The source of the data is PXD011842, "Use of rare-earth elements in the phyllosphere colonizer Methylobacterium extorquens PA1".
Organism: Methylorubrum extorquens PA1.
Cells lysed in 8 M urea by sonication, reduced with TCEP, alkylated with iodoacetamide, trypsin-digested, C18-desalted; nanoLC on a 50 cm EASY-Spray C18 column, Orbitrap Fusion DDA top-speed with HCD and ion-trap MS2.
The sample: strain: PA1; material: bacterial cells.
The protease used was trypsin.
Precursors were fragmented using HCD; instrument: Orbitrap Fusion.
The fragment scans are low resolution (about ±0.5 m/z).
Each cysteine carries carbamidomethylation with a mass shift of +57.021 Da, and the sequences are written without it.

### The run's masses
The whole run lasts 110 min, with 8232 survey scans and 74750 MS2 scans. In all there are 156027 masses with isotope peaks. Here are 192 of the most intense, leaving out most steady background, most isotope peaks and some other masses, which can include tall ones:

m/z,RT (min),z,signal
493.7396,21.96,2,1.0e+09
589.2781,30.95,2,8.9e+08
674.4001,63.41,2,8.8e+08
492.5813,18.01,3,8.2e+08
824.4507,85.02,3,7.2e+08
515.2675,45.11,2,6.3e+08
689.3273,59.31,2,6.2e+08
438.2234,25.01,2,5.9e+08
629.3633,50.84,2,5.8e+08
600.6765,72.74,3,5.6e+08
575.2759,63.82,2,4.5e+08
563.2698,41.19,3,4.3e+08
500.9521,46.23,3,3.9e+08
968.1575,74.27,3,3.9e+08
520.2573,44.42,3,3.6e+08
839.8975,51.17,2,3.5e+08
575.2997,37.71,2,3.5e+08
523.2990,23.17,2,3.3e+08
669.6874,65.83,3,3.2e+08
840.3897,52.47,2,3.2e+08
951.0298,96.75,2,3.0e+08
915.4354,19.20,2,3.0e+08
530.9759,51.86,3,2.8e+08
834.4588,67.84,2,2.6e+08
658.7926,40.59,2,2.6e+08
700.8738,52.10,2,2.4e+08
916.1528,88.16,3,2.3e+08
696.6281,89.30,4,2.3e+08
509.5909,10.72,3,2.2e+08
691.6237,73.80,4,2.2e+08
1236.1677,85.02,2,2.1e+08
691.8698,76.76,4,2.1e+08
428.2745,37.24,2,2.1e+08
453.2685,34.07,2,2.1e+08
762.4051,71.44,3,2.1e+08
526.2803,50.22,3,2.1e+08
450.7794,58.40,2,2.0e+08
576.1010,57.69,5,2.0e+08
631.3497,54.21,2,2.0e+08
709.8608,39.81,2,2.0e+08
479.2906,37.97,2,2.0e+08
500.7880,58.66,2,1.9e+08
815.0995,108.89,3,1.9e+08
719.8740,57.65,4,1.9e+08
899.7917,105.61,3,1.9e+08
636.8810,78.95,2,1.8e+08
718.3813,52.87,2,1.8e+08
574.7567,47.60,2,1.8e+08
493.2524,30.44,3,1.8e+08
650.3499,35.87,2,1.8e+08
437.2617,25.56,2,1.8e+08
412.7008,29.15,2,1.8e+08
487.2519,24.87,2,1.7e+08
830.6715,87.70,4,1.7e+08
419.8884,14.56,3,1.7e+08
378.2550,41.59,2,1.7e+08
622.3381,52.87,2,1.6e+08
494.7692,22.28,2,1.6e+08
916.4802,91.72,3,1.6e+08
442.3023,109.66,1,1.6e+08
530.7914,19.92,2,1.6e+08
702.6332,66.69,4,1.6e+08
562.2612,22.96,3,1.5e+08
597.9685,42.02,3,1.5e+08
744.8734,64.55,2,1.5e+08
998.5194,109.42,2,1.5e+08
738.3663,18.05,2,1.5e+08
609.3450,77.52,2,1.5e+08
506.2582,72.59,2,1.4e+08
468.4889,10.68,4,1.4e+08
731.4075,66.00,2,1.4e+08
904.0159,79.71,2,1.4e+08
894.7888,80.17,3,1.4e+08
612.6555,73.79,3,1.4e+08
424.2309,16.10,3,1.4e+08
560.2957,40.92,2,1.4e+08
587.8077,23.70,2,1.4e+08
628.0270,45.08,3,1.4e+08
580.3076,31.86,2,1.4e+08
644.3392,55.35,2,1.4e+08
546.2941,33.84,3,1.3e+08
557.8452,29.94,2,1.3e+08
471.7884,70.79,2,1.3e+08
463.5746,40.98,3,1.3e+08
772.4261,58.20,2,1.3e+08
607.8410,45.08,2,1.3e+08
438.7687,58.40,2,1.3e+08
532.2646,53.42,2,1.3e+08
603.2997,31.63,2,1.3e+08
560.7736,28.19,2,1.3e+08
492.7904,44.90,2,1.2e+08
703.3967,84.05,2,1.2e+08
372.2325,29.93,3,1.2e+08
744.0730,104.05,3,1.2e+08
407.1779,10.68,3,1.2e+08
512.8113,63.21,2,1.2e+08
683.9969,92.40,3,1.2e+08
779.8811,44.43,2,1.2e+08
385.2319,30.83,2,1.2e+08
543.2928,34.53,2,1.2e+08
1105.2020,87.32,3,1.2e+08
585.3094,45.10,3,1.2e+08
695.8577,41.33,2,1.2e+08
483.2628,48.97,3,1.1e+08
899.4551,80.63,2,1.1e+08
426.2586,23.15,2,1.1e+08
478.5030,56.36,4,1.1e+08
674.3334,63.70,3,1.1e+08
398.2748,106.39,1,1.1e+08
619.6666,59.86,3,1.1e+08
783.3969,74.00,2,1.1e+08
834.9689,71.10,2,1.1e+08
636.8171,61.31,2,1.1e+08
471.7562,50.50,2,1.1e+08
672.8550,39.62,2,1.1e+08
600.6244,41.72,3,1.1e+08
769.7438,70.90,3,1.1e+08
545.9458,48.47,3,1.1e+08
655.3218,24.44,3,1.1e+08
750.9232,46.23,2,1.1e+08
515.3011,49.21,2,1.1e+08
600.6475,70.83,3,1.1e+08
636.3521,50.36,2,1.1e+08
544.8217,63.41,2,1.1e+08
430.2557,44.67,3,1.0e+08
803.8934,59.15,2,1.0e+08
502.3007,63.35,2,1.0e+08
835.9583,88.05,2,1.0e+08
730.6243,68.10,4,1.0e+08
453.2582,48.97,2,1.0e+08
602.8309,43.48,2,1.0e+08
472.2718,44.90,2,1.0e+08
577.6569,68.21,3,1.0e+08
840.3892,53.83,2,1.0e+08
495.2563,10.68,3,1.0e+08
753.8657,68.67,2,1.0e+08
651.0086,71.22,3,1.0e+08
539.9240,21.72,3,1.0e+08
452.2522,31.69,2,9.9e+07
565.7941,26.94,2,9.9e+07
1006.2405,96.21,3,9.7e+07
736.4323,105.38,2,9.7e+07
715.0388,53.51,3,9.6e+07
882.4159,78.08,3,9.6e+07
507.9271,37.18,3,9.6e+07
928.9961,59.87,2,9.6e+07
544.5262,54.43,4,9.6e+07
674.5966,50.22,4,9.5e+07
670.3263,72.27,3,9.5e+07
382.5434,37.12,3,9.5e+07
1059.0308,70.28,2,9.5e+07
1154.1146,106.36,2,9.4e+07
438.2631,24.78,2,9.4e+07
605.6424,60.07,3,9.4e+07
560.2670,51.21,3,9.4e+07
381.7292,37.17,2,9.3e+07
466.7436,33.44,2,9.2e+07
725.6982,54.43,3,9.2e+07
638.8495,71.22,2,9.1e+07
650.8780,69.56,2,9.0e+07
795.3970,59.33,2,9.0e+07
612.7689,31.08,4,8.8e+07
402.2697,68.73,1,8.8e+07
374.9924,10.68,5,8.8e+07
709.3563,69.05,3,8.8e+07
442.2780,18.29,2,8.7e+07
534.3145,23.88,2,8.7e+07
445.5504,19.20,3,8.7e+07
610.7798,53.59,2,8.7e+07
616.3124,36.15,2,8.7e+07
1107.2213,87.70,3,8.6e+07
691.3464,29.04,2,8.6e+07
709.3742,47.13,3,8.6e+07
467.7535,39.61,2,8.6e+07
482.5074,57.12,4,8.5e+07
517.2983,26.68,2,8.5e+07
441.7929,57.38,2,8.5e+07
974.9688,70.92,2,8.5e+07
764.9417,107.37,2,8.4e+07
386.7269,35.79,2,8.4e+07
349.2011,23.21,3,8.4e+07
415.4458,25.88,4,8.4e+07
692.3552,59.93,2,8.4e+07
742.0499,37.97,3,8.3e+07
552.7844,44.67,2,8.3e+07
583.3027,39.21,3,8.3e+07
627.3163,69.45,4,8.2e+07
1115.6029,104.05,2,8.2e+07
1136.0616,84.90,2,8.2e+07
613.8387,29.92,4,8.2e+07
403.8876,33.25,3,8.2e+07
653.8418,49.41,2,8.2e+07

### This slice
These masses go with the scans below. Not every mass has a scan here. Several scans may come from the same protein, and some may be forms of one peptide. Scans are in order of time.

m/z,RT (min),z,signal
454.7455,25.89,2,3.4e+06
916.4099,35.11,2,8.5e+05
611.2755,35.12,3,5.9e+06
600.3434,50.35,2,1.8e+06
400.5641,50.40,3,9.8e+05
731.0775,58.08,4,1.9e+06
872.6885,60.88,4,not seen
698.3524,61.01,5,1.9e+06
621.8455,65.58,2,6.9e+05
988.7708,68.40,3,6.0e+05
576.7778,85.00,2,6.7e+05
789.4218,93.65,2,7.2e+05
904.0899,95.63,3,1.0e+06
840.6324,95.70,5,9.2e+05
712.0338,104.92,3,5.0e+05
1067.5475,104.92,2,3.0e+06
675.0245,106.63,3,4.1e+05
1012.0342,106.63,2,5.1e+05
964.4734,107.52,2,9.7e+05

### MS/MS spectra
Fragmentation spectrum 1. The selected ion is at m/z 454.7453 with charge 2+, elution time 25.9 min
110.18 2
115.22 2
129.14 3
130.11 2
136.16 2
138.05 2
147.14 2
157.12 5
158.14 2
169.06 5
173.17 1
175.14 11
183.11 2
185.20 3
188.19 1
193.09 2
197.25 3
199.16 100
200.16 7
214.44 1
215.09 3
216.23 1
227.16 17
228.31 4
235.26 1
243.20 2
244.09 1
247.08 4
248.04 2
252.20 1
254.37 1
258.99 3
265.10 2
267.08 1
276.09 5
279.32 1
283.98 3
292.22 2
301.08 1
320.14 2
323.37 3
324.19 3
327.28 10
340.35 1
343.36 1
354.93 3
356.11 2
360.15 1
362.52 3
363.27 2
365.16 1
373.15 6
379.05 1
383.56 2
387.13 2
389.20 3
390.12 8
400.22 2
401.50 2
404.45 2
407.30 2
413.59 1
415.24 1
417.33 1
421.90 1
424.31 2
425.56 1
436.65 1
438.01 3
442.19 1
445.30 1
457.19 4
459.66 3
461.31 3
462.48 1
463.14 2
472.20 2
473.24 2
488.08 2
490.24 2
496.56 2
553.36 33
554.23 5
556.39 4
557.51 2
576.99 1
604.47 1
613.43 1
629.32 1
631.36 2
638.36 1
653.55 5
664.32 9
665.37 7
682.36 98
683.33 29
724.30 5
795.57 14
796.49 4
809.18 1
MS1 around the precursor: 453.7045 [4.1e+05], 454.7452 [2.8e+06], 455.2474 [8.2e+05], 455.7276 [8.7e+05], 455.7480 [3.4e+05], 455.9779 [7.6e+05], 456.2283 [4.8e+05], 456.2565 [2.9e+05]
Top hit: LIEYNTR
Chance of being right: 99%
Peak assignments:
136.16 → Y immonium
157.12 → y1-18
175.14 → y1
199.16 → a2
227.16 → b2
276.09 → y2
373.15 → y3-17
390.12 → y3
553.36 → y4
554.23 → y4 M+1
664.32 → y5-18
682.36 → y5
683.33 → y5 M+1
795.57 → y6
796.49 → y6 M+1

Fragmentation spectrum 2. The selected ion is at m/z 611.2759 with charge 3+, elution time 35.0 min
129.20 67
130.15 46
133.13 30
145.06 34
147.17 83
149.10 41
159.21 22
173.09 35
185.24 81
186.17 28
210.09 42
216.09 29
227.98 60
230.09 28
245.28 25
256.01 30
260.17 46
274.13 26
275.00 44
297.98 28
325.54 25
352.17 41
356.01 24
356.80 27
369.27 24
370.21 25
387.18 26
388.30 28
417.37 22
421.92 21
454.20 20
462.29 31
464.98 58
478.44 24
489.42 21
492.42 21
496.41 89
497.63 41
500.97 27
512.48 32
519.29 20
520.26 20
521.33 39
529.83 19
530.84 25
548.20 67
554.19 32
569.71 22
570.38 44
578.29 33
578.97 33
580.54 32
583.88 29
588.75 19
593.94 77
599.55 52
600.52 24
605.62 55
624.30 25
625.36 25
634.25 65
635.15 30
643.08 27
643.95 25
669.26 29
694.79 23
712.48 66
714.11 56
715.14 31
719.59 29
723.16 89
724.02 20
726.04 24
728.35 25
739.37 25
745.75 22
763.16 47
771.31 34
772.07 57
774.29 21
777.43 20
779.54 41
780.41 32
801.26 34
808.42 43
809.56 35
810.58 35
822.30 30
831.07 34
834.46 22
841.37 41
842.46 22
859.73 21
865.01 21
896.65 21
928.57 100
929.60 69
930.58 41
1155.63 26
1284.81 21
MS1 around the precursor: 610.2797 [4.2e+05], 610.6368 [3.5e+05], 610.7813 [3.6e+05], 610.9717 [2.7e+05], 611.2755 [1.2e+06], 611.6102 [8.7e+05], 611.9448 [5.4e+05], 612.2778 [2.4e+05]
Top hit: DGTNCENLSETHDVIK
Chance of being right: 99%
Peak assignments:
129.20 → y1-18
145.06 → a2
147.17 → y1
173.09 → b2
260.17 → y2
274.13 → b3
356.80 → y6(2+)
370.21 → b4-18
388.30 → b4
464.98 → y8(2+)
496.41 → b9(2+)
520.26 → a5 or y13(3+)
521.33 → y9(2+)
548.20 → b5
554.19 → y14(3+)
578.29 → y10(2+)
605.62 → precursor-18(3+)
643.08 → y11(2+)
712.48 → y6
723.16 → y12(2+)
728.35 → b13-18(2+)
774.29 → b7-17
834.46 → b15-18(2+)
841.37 → y7
842.46 → y7 M+1
928.57 → y8
929.60 → y8 M+1
1155.63 → y10
1284.81 → y11

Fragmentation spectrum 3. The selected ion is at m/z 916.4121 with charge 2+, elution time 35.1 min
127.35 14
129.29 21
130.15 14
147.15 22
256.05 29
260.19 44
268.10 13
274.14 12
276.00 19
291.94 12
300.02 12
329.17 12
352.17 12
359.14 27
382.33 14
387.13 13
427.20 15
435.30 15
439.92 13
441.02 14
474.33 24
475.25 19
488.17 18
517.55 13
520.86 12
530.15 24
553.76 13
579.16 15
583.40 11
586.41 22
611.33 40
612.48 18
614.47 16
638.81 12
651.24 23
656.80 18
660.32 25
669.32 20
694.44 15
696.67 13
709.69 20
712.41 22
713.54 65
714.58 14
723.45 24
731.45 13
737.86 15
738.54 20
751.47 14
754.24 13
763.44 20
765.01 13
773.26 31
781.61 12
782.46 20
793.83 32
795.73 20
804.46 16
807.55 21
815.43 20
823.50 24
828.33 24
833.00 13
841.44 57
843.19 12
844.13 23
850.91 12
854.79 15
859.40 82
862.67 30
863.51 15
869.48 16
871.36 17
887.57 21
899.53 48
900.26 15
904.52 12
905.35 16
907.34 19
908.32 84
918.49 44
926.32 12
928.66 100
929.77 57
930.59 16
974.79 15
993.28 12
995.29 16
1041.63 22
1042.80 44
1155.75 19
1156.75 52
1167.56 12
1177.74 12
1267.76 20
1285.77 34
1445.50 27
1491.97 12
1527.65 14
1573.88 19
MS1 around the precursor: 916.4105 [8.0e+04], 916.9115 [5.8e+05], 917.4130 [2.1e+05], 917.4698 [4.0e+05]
The same neutral mass as scan 2, in a different charge state and at about the same time. Recurring here: scan 2's b3, y1, y2, y6, y7 and y8.
Top hit: DGTNCENLSETHDVIK
Chance of being right: 99%
Peak assignments:
147.15 → y1
256.05 → b3-18
260.19 → y2
274.14 → b3
359.14 → y3
474.33 → y4
530.15 → b5-18
611.33 → y5
612.48 → y5 M+1
712.41 → y6
773.26 → b7-18
841.44 → y7
907.34 → precursor-18(2+)
908.32 → precursor-17(2+)
928.66 → y8
929.77 → y8 M+1
1041.63 → y9

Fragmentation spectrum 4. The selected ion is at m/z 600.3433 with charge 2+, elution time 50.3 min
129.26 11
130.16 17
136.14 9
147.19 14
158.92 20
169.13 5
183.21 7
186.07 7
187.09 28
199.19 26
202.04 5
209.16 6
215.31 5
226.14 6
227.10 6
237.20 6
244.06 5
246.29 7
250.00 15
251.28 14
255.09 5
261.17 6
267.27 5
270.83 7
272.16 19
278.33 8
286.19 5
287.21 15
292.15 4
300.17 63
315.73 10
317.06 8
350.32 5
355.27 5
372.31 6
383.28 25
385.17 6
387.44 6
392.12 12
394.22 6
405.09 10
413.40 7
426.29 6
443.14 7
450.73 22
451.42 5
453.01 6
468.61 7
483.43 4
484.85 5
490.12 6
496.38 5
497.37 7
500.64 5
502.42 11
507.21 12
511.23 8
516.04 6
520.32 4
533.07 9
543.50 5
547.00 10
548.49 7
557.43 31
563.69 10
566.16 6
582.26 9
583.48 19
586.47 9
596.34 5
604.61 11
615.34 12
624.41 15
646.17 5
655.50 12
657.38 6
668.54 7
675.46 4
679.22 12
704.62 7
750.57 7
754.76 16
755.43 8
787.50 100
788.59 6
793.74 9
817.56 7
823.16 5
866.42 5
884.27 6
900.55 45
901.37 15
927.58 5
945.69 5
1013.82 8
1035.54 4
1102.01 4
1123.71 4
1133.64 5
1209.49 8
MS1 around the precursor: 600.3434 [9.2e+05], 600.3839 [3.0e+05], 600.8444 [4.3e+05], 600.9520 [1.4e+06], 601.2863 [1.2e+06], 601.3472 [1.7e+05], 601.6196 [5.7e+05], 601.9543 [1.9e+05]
Top hit: DAIIYQIHVK
Chance of being right: 99%
Peak assignments:
130.16 → y1-17
136.14 → Y immonium
147.19 → y1
169.13 → b2-18
187.09 → b2
246.29 → y2
272.16 → a3
300.17 → b3
383.28 → y3
385.17 → a4
394.22 → y6(2+)
413.40 → b4
450.73 → y7(2+)
496.38 → y4
624.41 → y5
787.50 → y6
788.59 → y6 M+1
817.56 → b7
900.55 → y7
901.37 → y7 M+1
1035.54 → b9-18

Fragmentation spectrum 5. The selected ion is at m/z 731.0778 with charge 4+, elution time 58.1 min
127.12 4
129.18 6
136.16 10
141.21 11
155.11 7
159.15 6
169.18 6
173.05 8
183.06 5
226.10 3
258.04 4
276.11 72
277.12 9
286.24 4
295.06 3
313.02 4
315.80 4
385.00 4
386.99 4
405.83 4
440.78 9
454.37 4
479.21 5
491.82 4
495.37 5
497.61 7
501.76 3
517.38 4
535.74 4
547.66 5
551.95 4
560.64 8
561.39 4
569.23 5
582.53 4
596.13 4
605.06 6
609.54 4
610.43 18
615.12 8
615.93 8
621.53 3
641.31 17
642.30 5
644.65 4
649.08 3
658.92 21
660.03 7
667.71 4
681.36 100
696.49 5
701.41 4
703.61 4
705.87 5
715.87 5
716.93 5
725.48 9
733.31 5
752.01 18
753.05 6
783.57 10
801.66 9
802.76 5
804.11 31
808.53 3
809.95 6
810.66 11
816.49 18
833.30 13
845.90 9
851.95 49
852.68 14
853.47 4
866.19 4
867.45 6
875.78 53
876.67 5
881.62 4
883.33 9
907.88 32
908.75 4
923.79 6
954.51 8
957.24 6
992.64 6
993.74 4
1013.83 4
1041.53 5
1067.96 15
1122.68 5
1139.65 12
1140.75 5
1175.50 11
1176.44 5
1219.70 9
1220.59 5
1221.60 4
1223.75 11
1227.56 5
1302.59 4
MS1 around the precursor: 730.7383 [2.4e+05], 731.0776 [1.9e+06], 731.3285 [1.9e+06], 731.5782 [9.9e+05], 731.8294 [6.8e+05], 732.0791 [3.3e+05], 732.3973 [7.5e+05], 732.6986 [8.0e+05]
Top hit: EAPAGSPERDFYVWSDTDEKYSDTR
Chance of being right: 99%
Peak assignments:
136.16 → Y immonium
159.15 → W immonium
173.05 → a2
183.06 → b2-18
276.11 → y2
610.43 → b7
641.31 → y5
642.30 → y5 M+1
658.92 → y11(2+)
752.01 → y12(2+)
801.66 → y13(2+)
851.95 → y21(3+)
875.78 → y22(3+)
883.33 → y14(2+)
907.88 → y23(3+)
1067.96 → b19-18(2+)
1139.65 → b11-18
1140.75 → b11-18 M+1

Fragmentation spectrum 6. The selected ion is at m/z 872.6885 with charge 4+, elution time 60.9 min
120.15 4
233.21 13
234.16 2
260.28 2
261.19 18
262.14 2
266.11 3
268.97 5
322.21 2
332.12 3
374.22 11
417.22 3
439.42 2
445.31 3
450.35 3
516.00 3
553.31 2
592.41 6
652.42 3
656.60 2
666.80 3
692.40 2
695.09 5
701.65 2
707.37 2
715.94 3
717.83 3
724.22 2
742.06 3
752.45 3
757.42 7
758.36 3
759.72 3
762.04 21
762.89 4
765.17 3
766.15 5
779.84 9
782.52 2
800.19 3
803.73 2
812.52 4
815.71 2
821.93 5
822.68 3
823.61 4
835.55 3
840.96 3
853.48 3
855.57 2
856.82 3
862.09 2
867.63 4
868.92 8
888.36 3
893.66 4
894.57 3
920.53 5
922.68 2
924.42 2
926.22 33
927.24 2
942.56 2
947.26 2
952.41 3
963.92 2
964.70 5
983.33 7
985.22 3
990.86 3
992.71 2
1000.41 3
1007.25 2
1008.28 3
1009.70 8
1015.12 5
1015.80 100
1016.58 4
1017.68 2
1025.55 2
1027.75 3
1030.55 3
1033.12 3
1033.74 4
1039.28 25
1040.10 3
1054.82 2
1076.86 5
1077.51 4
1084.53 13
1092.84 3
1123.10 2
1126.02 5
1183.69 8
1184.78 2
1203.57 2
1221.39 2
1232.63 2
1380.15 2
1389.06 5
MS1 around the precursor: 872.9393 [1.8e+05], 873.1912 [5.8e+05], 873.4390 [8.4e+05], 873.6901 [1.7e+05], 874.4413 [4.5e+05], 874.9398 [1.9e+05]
Top hit: LFIAPGNPGTAQHGENRPDLAVSDHAAVVAFCR
Chance of being right: 98%
Peak assignments:
233.21 → a2
261.19 → b2
374.22 → b3
445.31 → b4
926.22 → y26(3+)
942.56 → y17(2+)
1030.55 → y9
1039.28 → b11
1040.10 → b11 M+1

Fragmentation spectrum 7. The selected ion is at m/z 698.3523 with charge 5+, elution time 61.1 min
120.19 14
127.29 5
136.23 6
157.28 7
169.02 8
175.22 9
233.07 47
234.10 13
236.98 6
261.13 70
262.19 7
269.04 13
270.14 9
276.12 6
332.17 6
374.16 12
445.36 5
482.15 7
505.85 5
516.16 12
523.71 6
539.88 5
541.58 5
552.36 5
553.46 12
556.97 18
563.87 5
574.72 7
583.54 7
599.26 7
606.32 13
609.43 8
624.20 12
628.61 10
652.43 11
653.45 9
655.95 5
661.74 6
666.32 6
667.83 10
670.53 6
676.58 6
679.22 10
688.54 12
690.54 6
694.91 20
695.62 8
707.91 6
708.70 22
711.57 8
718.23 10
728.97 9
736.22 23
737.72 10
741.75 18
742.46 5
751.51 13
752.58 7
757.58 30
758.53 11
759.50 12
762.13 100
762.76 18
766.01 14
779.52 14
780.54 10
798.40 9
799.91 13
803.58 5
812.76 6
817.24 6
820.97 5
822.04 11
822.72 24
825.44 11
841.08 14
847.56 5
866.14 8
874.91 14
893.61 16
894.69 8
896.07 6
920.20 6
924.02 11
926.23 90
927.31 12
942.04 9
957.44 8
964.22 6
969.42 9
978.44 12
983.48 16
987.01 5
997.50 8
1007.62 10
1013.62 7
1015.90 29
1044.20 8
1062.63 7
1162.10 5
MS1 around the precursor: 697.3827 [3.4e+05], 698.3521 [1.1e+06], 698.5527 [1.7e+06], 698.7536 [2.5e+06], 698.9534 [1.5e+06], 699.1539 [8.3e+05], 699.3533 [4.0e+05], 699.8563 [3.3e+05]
Same neutral mass as scan 6, in a different charge state and at about the same time. Recurring here: scan 6's b2, b3, b4 and y26(3+).
Top hit: LFIAPGNPGTAQHGENRPDLAVSDHAAVVAFCR
Chance of being right: 99%
Peak assignments:
120.19 → F immonium
157.28 → y1-18
175.22 → y1
233.07 → a2
261.13 → b2
374.16 → b3
445.36 → b4
516.16 → y9(2+)
553.46 → y4
652.43 → y5
694.91 → precursor-18(5+)
728.97 → y20(3+)
751.51 → y6
752.58 → y6 M+1
822.72 → y7
841.08 → y23(3+)
893.61 → y8
894.69 → y8 M+1
926.23 → y26(3+)
987.01 → b19(2+)
1013.62 → y9-17

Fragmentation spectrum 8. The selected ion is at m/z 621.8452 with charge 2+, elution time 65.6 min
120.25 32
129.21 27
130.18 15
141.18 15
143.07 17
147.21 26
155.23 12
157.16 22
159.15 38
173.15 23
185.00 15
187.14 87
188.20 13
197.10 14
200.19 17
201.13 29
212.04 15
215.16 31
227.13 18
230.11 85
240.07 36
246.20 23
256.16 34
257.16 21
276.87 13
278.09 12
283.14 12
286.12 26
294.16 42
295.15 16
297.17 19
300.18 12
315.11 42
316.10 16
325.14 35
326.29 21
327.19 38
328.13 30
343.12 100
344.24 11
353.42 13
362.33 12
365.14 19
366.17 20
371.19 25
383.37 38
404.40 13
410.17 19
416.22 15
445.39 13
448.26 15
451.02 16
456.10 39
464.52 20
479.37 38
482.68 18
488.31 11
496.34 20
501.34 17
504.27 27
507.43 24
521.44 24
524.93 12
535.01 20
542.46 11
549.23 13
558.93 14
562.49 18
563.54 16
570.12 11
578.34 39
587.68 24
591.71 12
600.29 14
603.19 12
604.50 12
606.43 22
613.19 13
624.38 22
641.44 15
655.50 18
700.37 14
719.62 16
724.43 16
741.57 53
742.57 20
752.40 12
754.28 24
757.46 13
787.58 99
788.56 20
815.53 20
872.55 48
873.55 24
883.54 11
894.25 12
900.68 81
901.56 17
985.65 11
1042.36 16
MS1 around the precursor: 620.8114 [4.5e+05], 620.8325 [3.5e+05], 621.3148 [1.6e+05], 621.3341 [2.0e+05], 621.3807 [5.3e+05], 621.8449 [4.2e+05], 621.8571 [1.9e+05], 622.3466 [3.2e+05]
Relative to scan 4, the neutral mass is about 43.00 Da heavier. Shared peaks include scan 4's y1, y2, y3, y4, y5, y6, y7 and y7(2+). Moved by the same mass: that scan's b2 to 230.11, b3 to 343.12, b4 to 456.10.
Top hit: (+43.01)-DAIIYQIHVK
Chance of being right: 85%
Other possibilities: other (prob. 15%)
Peak assignments:
129.21 → y1-18
147.21 → y1
159.15 → b1
212.04 → b2-18
230.11 → b2
246.20 → y2
315.11 → a3
325.14 → b3-18
343.12 → b3
383.37 → y3
451.02 → y7(2+)
456.10 → b4
496.34 → y4
613.19 → precursor-18(2+)
624.38 → y5
787.58 → y6
788.56 → y6 M+1
900.68 → y7
901.56 → y7 M+1

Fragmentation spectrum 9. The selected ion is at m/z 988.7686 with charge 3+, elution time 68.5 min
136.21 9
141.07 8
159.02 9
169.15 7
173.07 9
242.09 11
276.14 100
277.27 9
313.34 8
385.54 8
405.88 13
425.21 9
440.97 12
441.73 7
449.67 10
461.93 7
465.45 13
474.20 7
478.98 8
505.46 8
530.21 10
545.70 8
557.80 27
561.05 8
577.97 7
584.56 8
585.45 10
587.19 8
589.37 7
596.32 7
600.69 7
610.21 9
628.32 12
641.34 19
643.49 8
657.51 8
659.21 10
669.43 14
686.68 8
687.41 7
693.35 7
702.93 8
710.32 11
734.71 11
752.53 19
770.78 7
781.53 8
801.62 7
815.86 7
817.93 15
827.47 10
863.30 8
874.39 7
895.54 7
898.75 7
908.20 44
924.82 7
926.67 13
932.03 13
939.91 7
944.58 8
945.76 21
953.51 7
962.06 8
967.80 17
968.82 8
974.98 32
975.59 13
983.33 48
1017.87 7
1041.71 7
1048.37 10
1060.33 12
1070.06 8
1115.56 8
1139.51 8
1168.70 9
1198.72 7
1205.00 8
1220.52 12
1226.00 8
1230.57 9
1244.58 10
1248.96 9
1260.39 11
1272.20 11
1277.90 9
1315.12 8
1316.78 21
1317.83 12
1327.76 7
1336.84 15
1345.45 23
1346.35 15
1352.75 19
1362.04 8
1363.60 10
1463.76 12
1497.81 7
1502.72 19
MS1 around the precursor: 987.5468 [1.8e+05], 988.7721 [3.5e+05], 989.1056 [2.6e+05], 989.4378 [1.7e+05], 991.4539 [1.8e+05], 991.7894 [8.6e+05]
Compared with scan 5, this peptide measures about 43.00 Da heavier. Recurring here: that scan's y2, y5, y13(2+) and y23(3+).
Top hit: (+43.01)-EAPAGSPERDFYVWSDTDEKYSDTR
Chance of being right: 85%
Other possibilities: other (prob. 15%)
Peak assignments:
136.21 → Y immonium
159.02 → W immonium
173.07 → b1
276.14 → y2
313.34 → a3
557.80 → y9(2+)
641.34 → y5
801.62 → y13(2+)
908.20 → y23(3+)
1205.00 → y19(2+)
1248.96 → y20(2+)
1316.78 → y11
1317.83 → y11 M+1
1345.45 → b23(2+)
1363.60 → b12
1502.72 → y12

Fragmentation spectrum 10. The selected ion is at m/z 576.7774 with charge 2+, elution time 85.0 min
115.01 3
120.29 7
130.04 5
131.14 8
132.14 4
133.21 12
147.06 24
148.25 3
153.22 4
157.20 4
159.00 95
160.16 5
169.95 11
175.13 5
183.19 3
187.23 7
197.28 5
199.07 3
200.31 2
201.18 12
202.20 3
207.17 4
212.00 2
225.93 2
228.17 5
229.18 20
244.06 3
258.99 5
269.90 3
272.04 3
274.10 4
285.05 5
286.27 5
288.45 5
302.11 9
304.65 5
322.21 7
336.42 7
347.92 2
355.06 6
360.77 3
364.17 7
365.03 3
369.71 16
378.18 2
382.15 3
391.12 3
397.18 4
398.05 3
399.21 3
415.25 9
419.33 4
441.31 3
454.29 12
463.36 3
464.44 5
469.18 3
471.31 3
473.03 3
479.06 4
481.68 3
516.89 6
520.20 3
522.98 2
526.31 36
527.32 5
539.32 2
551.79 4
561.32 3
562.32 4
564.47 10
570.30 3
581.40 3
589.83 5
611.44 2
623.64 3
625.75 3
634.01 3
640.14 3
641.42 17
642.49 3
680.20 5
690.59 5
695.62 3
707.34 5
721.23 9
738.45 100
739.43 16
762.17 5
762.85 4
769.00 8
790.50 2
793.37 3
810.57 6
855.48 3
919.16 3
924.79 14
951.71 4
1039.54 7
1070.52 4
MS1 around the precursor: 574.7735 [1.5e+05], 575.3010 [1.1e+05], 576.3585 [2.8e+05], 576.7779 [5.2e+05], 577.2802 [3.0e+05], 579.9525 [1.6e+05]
Top hit: IDWPDGFFR
Chance of being right: 99%
Peak assignments:
157.20 → y1-18
159.00 → W immonium
175.13 → y1
201.18 → a2
229.18 → b2
322.21 → y2
369.71 → y6(2+)
397.18 → b3-18
415.25 → b3
526.31 → y4
527.32 → y4 M+1
641.42 → y5
642.49 → y5 M+1
738.45 → y6
739.43 → y6 M+1
1039.54 → y8

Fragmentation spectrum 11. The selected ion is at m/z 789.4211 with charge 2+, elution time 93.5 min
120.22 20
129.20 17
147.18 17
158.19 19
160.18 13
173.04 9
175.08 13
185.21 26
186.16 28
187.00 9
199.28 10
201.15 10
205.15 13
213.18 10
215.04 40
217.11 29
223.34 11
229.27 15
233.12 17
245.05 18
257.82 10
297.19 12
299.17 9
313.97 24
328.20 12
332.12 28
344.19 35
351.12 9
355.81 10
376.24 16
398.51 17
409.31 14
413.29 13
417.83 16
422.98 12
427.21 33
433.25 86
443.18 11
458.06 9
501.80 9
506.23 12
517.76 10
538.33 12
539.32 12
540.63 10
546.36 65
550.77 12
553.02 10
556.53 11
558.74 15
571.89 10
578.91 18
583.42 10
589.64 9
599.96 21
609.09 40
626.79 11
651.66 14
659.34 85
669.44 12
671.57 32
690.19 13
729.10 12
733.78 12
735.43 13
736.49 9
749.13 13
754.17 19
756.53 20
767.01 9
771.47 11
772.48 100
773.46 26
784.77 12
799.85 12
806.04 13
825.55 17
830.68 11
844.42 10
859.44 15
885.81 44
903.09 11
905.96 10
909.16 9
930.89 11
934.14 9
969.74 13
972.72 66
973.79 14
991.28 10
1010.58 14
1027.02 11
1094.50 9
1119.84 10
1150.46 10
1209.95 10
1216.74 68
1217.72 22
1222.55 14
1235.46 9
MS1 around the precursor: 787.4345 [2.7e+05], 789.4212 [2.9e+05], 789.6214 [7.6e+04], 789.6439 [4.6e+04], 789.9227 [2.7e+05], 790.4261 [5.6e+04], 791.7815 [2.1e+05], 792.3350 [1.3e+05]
Top hit: MTEPFSILLIGSGGR
Chance of being right: 99%
Peak assignments:
120.22 → F immonium
175.08 → y1
205.15 → a2
215.04 → b2-18
233.12 → b2
344.19 → b3-18
376.24 → y4
433.25 → y5
546.36 → y6
609.09 → y12(2+)
659.34 → y7
772.48 → y8
773.46 → y8 M+1
885.81 → y9
972.72 → y10
973.79 → y10 M+1
1216.74 → y12
1217.72 → y12 M+1

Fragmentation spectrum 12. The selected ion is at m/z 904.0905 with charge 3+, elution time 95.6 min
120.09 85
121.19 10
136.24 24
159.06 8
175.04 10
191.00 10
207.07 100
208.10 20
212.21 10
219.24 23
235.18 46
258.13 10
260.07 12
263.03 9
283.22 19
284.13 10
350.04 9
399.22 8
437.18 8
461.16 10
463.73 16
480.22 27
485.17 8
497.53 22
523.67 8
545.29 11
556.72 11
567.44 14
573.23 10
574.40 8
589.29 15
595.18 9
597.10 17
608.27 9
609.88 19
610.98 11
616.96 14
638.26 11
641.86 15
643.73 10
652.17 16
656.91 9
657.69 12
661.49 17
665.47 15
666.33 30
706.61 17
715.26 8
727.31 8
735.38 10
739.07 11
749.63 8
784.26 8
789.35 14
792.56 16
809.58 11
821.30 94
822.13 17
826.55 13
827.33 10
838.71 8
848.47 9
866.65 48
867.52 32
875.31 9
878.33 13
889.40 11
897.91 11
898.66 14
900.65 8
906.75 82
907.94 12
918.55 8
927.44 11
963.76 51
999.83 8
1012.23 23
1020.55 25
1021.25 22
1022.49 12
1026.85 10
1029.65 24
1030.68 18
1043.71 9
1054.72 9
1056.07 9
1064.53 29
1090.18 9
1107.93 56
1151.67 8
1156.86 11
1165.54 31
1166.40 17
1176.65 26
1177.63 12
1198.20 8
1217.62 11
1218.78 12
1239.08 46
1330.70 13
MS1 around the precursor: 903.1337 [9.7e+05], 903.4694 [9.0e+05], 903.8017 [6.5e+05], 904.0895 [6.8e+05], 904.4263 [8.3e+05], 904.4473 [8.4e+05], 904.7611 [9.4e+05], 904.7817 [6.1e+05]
Top hit: SFFDSSNDGIGDFEGLTQKLDYVR
Chance of being right: 99%
Peak assignments:
120.09 → F immonium
136.24 → Y immonium
175.04 → y1
207.07 → a2
235.18 → b2
437.18 → y3
665.47 → y5
792.56 → y13(2+)
821.30 → y14(2+)
963.76 → y17(2+)
1020.55 → y18(2+)
1107.93 → y20(2+)
1165.54 → y21(2+)
1239.08 → y22(2+)

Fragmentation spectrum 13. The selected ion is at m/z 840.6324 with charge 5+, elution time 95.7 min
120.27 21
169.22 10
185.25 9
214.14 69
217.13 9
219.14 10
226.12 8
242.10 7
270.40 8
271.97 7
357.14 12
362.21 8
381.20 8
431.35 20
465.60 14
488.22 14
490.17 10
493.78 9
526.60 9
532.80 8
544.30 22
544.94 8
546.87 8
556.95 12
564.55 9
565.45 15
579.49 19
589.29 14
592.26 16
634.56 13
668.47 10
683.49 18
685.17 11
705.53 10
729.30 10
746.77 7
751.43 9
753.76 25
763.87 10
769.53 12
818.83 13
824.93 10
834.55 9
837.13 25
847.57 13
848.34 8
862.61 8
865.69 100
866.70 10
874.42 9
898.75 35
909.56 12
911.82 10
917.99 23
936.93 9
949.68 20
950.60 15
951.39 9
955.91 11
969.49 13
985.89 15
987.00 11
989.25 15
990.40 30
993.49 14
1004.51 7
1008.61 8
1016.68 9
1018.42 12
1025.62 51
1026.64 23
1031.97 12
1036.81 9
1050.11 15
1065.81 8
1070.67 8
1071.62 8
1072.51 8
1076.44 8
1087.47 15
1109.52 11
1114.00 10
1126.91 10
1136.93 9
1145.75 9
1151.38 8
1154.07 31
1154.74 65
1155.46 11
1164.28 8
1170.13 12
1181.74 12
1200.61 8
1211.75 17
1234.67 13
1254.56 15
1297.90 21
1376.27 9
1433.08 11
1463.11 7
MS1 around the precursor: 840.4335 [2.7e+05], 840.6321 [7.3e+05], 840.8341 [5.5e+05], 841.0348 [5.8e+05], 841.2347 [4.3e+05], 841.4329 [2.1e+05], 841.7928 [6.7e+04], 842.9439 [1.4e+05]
Top hit: unknown

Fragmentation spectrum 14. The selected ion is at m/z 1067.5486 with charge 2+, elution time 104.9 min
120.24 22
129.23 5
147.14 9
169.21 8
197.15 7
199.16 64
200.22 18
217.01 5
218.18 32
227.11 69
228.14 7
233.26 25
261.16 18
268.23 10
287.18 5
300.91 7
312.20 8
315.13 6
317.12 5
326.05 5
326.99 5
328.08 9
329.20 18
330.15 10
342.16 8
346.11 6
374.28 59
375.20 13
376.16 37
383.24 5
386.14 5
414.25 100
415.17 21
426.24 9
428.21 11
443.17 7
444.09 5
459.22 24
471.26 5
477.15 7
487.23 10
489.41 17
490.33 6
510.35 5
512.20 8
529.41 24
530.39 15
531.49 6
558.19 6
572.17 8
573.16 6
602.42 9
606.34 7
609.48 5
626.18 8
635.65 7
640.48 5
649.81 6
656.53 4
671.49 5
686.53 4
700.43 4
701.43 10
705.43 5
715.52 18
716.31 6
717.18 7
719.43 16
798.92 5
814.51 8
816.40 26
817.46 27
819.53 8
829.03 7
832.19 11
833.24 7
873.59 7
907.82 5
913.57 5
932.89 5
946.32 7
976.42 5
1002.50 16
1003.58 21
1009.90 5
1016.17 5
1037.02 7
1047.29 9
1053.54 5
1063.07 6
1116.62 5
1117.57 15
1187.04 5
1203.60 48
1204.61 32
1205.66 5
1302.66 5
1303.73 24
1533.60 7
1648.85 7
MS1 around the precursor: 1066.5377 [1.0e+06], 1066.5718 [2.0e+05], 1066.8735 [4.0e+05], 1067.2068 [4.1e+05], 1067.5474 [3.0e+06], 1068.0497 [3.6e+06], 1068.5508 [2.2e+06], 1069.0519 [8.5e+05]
Top hit: IIFLDTEVSNWTWDPVAK
Chance of being right: 99%
Peak assignments:
120.24 → F immonium
147.14 → y1
199.16 → a2
218.18 → y2
227.11 → b2
317.12 → y3
374.28 → b3
375.20 → b3 M+1
414.25 → y4
415.17 → y4 M+1
487.23 → b4
512.20 → y5-17
529.41 → y5
602.42 → b5
715.52 → y6
814.51 → b7-18
816.40 → y7
913.57 → b8-18
1002.50 → y8
1116.62 → y9
1203.60 → y10
1204.61 → y10 M+1
1302.66 → y11

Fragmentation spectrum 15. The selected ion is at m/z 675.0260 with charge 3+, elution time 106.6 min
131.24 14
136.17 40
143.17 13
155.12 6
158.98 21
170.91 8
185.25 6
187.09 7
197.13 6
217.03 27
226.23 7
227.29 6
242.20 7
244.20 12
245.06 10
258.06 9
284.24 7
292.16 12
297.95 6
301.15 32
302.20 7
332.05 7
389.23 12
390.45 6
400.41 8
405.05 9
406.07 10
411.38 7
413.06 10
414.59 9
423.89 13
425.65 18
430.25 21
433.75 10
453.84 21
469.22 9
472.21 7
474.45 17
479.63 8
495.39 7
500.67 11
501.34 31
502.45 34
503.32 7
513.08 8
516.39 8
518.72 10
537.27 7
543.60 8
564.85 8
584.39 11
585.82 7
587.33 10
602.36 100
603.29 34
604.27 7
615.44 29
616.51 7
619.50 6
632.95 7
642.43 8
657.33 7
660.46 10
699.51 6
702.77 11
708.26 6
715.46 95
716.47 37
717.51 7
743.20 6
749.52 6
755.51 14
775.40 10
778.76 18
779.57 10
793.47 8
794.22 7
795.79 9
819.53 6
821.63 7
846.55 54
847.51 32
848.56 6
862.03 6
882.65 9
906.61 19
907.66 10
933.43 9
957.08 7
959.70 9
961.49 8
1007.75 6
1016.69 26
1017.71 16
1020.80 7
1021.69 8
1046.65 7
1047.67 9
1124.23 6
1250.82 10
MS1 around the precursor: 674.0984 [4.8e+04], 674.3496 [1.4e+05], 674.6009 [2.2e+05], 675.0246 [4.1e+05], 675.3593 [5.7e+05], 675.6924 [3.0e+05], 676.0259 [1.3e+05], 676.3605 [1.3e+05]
Top hit: GTPFSGILYAGLMLTAEGPK
Chance of being right: 99%
Peak assignments:
136.17 → Y immonium
158.98 → b2
226.23 → y2-18
244.20 → y2
284.24 → y3-17
301.15 → y3
423.89 → y8(2+)
430.25 → y4
472.21 → b5-18
495.39 → b10-18(2+)
501.34 → y5
584.39 → y6-18
602.36 → y6
603.29 → y6 M+1
642.43 → b7-18
660.46 → b7
715.46 → y7
716.47 → y7 M+1
755.51 → b8-18
846.55 → y8
847.51 → y8 M+1
862.03 → b17(2+)
933.43 → y18(2+)
959.70 → y9
1016.69 → y10
1017.71 → y10 M+1
1046.65 → b11-18
1250.82 → y12

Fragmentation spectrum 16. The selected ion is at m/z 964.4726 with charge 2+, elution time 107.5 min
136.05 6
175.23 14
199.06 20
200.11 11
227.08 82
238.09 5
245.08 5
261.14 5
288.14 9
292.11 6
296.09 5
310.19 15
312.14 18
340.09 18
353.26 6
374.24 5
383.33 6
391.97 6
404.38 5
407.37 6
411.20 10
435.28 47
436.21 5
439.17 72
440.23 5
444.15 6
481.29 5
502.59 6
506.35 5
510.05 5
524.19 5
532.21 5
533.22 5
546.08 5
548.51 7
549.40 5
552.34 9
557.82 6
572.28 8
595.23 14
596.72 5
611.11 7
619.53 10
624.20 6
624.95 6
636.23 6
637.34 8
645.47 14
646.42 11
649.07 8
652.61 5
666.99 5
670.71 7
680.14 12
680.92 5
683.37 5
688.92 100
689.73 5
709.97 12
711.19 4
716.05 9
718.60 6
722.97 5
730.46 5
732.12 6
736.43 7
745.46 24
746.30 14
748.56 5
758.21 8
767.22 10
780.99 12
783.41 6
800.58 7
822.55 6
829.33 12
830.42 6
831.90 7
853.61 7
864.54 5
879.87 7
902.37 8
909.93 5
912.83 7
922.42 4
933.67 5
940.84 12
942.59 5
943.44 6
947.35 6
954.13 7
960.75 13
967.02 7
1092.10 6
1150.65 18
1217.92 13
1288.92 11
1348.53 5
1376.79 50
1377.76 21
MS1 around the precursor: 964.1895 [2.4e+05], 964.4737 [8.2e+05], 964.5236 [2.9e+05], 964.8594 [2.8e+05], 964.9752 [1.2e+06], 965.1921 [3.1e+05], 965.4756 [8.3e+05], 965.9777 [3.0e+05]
Top hit: (-17.03)-QTPEIPEGCQWAIFLR
Chance of being right: 99%
Peak assignments:
175.23 → y1
288.14 → y2
292.11 → b3-18
310.19 → b3
411.20 → a4
435.28 → y3
436.21 → y3 M+1
439.17 → b4
440.23 → b4 M+1
548.51 → y4
552.34 → b5
619.53 → y5
688.92 → y11(2+)
745.46 → y12(2+)
933.67 → y7
1150.65 → y9
1376.79 → y11
1377.76 → y11 M+1

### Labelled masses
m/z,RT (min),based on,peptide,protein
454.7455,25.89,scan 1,LIEYNTR,purD
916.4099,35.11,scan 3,DGTNCENLSETHDVIK,treS
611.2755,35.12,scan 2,DGTNCENLSETHDVIK,treS
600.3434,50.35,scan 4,DAIIYQIHVK,treS
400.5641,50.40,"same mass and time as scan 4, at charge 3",DAIIYQIHVK,treS
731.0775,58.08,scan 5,EAPAGSPERDFYVWSDTDEKYSDTR,treS
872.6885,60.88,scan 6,LFIAPGNPGTAQHGENRPDLAVSDHAAVVAFCR,a variant or close relative of purD
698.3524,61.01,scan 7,LFIAPGNPGTAQHGENRPDLAVSDHAAVVAFCR,a variant or close relative of purD
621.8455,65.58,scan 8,(+43.01)-DAIIYQIHVK,treS
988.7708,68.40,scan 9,(+43.01)-EAPAGSPERDFYVWSDTDEKYSDTR,treS
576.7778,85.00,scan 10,IDWPDGFFR,purD
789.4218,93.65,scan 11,MTEPFSILLIGSGGR,purD
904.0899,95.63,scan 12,SFFDSSNDGIGDFEGLTQKLDYVR,treS
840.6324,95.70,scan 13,unknown,-
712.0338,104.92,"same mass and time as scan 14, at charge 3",IIFLDTEVSNWTWDPVAK,treS
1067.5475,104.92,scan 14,IIFLDTEVSNWTWDPVAK,treS
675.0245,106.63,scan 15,GTPFSGILYAGLMLTAEGPK,purD
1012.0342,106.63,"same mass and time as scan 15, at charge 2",GTPFSGILYAGLMLTAEGPK,purD
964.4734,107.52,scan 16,(-17.03)-QTPEIPEGCQWAIFLR,treS

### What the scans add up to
- Scans 1, 6, 7, 10, 11 and 15: 5 peptides of Phosphoribosylamine--glycine ligase (purD, A0AAX3WDQ7, Methylorubrum extorquens) or of its close relatives.
- Scans 2, 3, 4, 5, 8, 9, 12, 14 and 16: 6 peptides of Maltokinase (treS, A0A1S1P8L9, Methylorubrum extorquens). These scans cover residues 12-45, 120-162, 214-229 and 295-310 of its 1088 residues.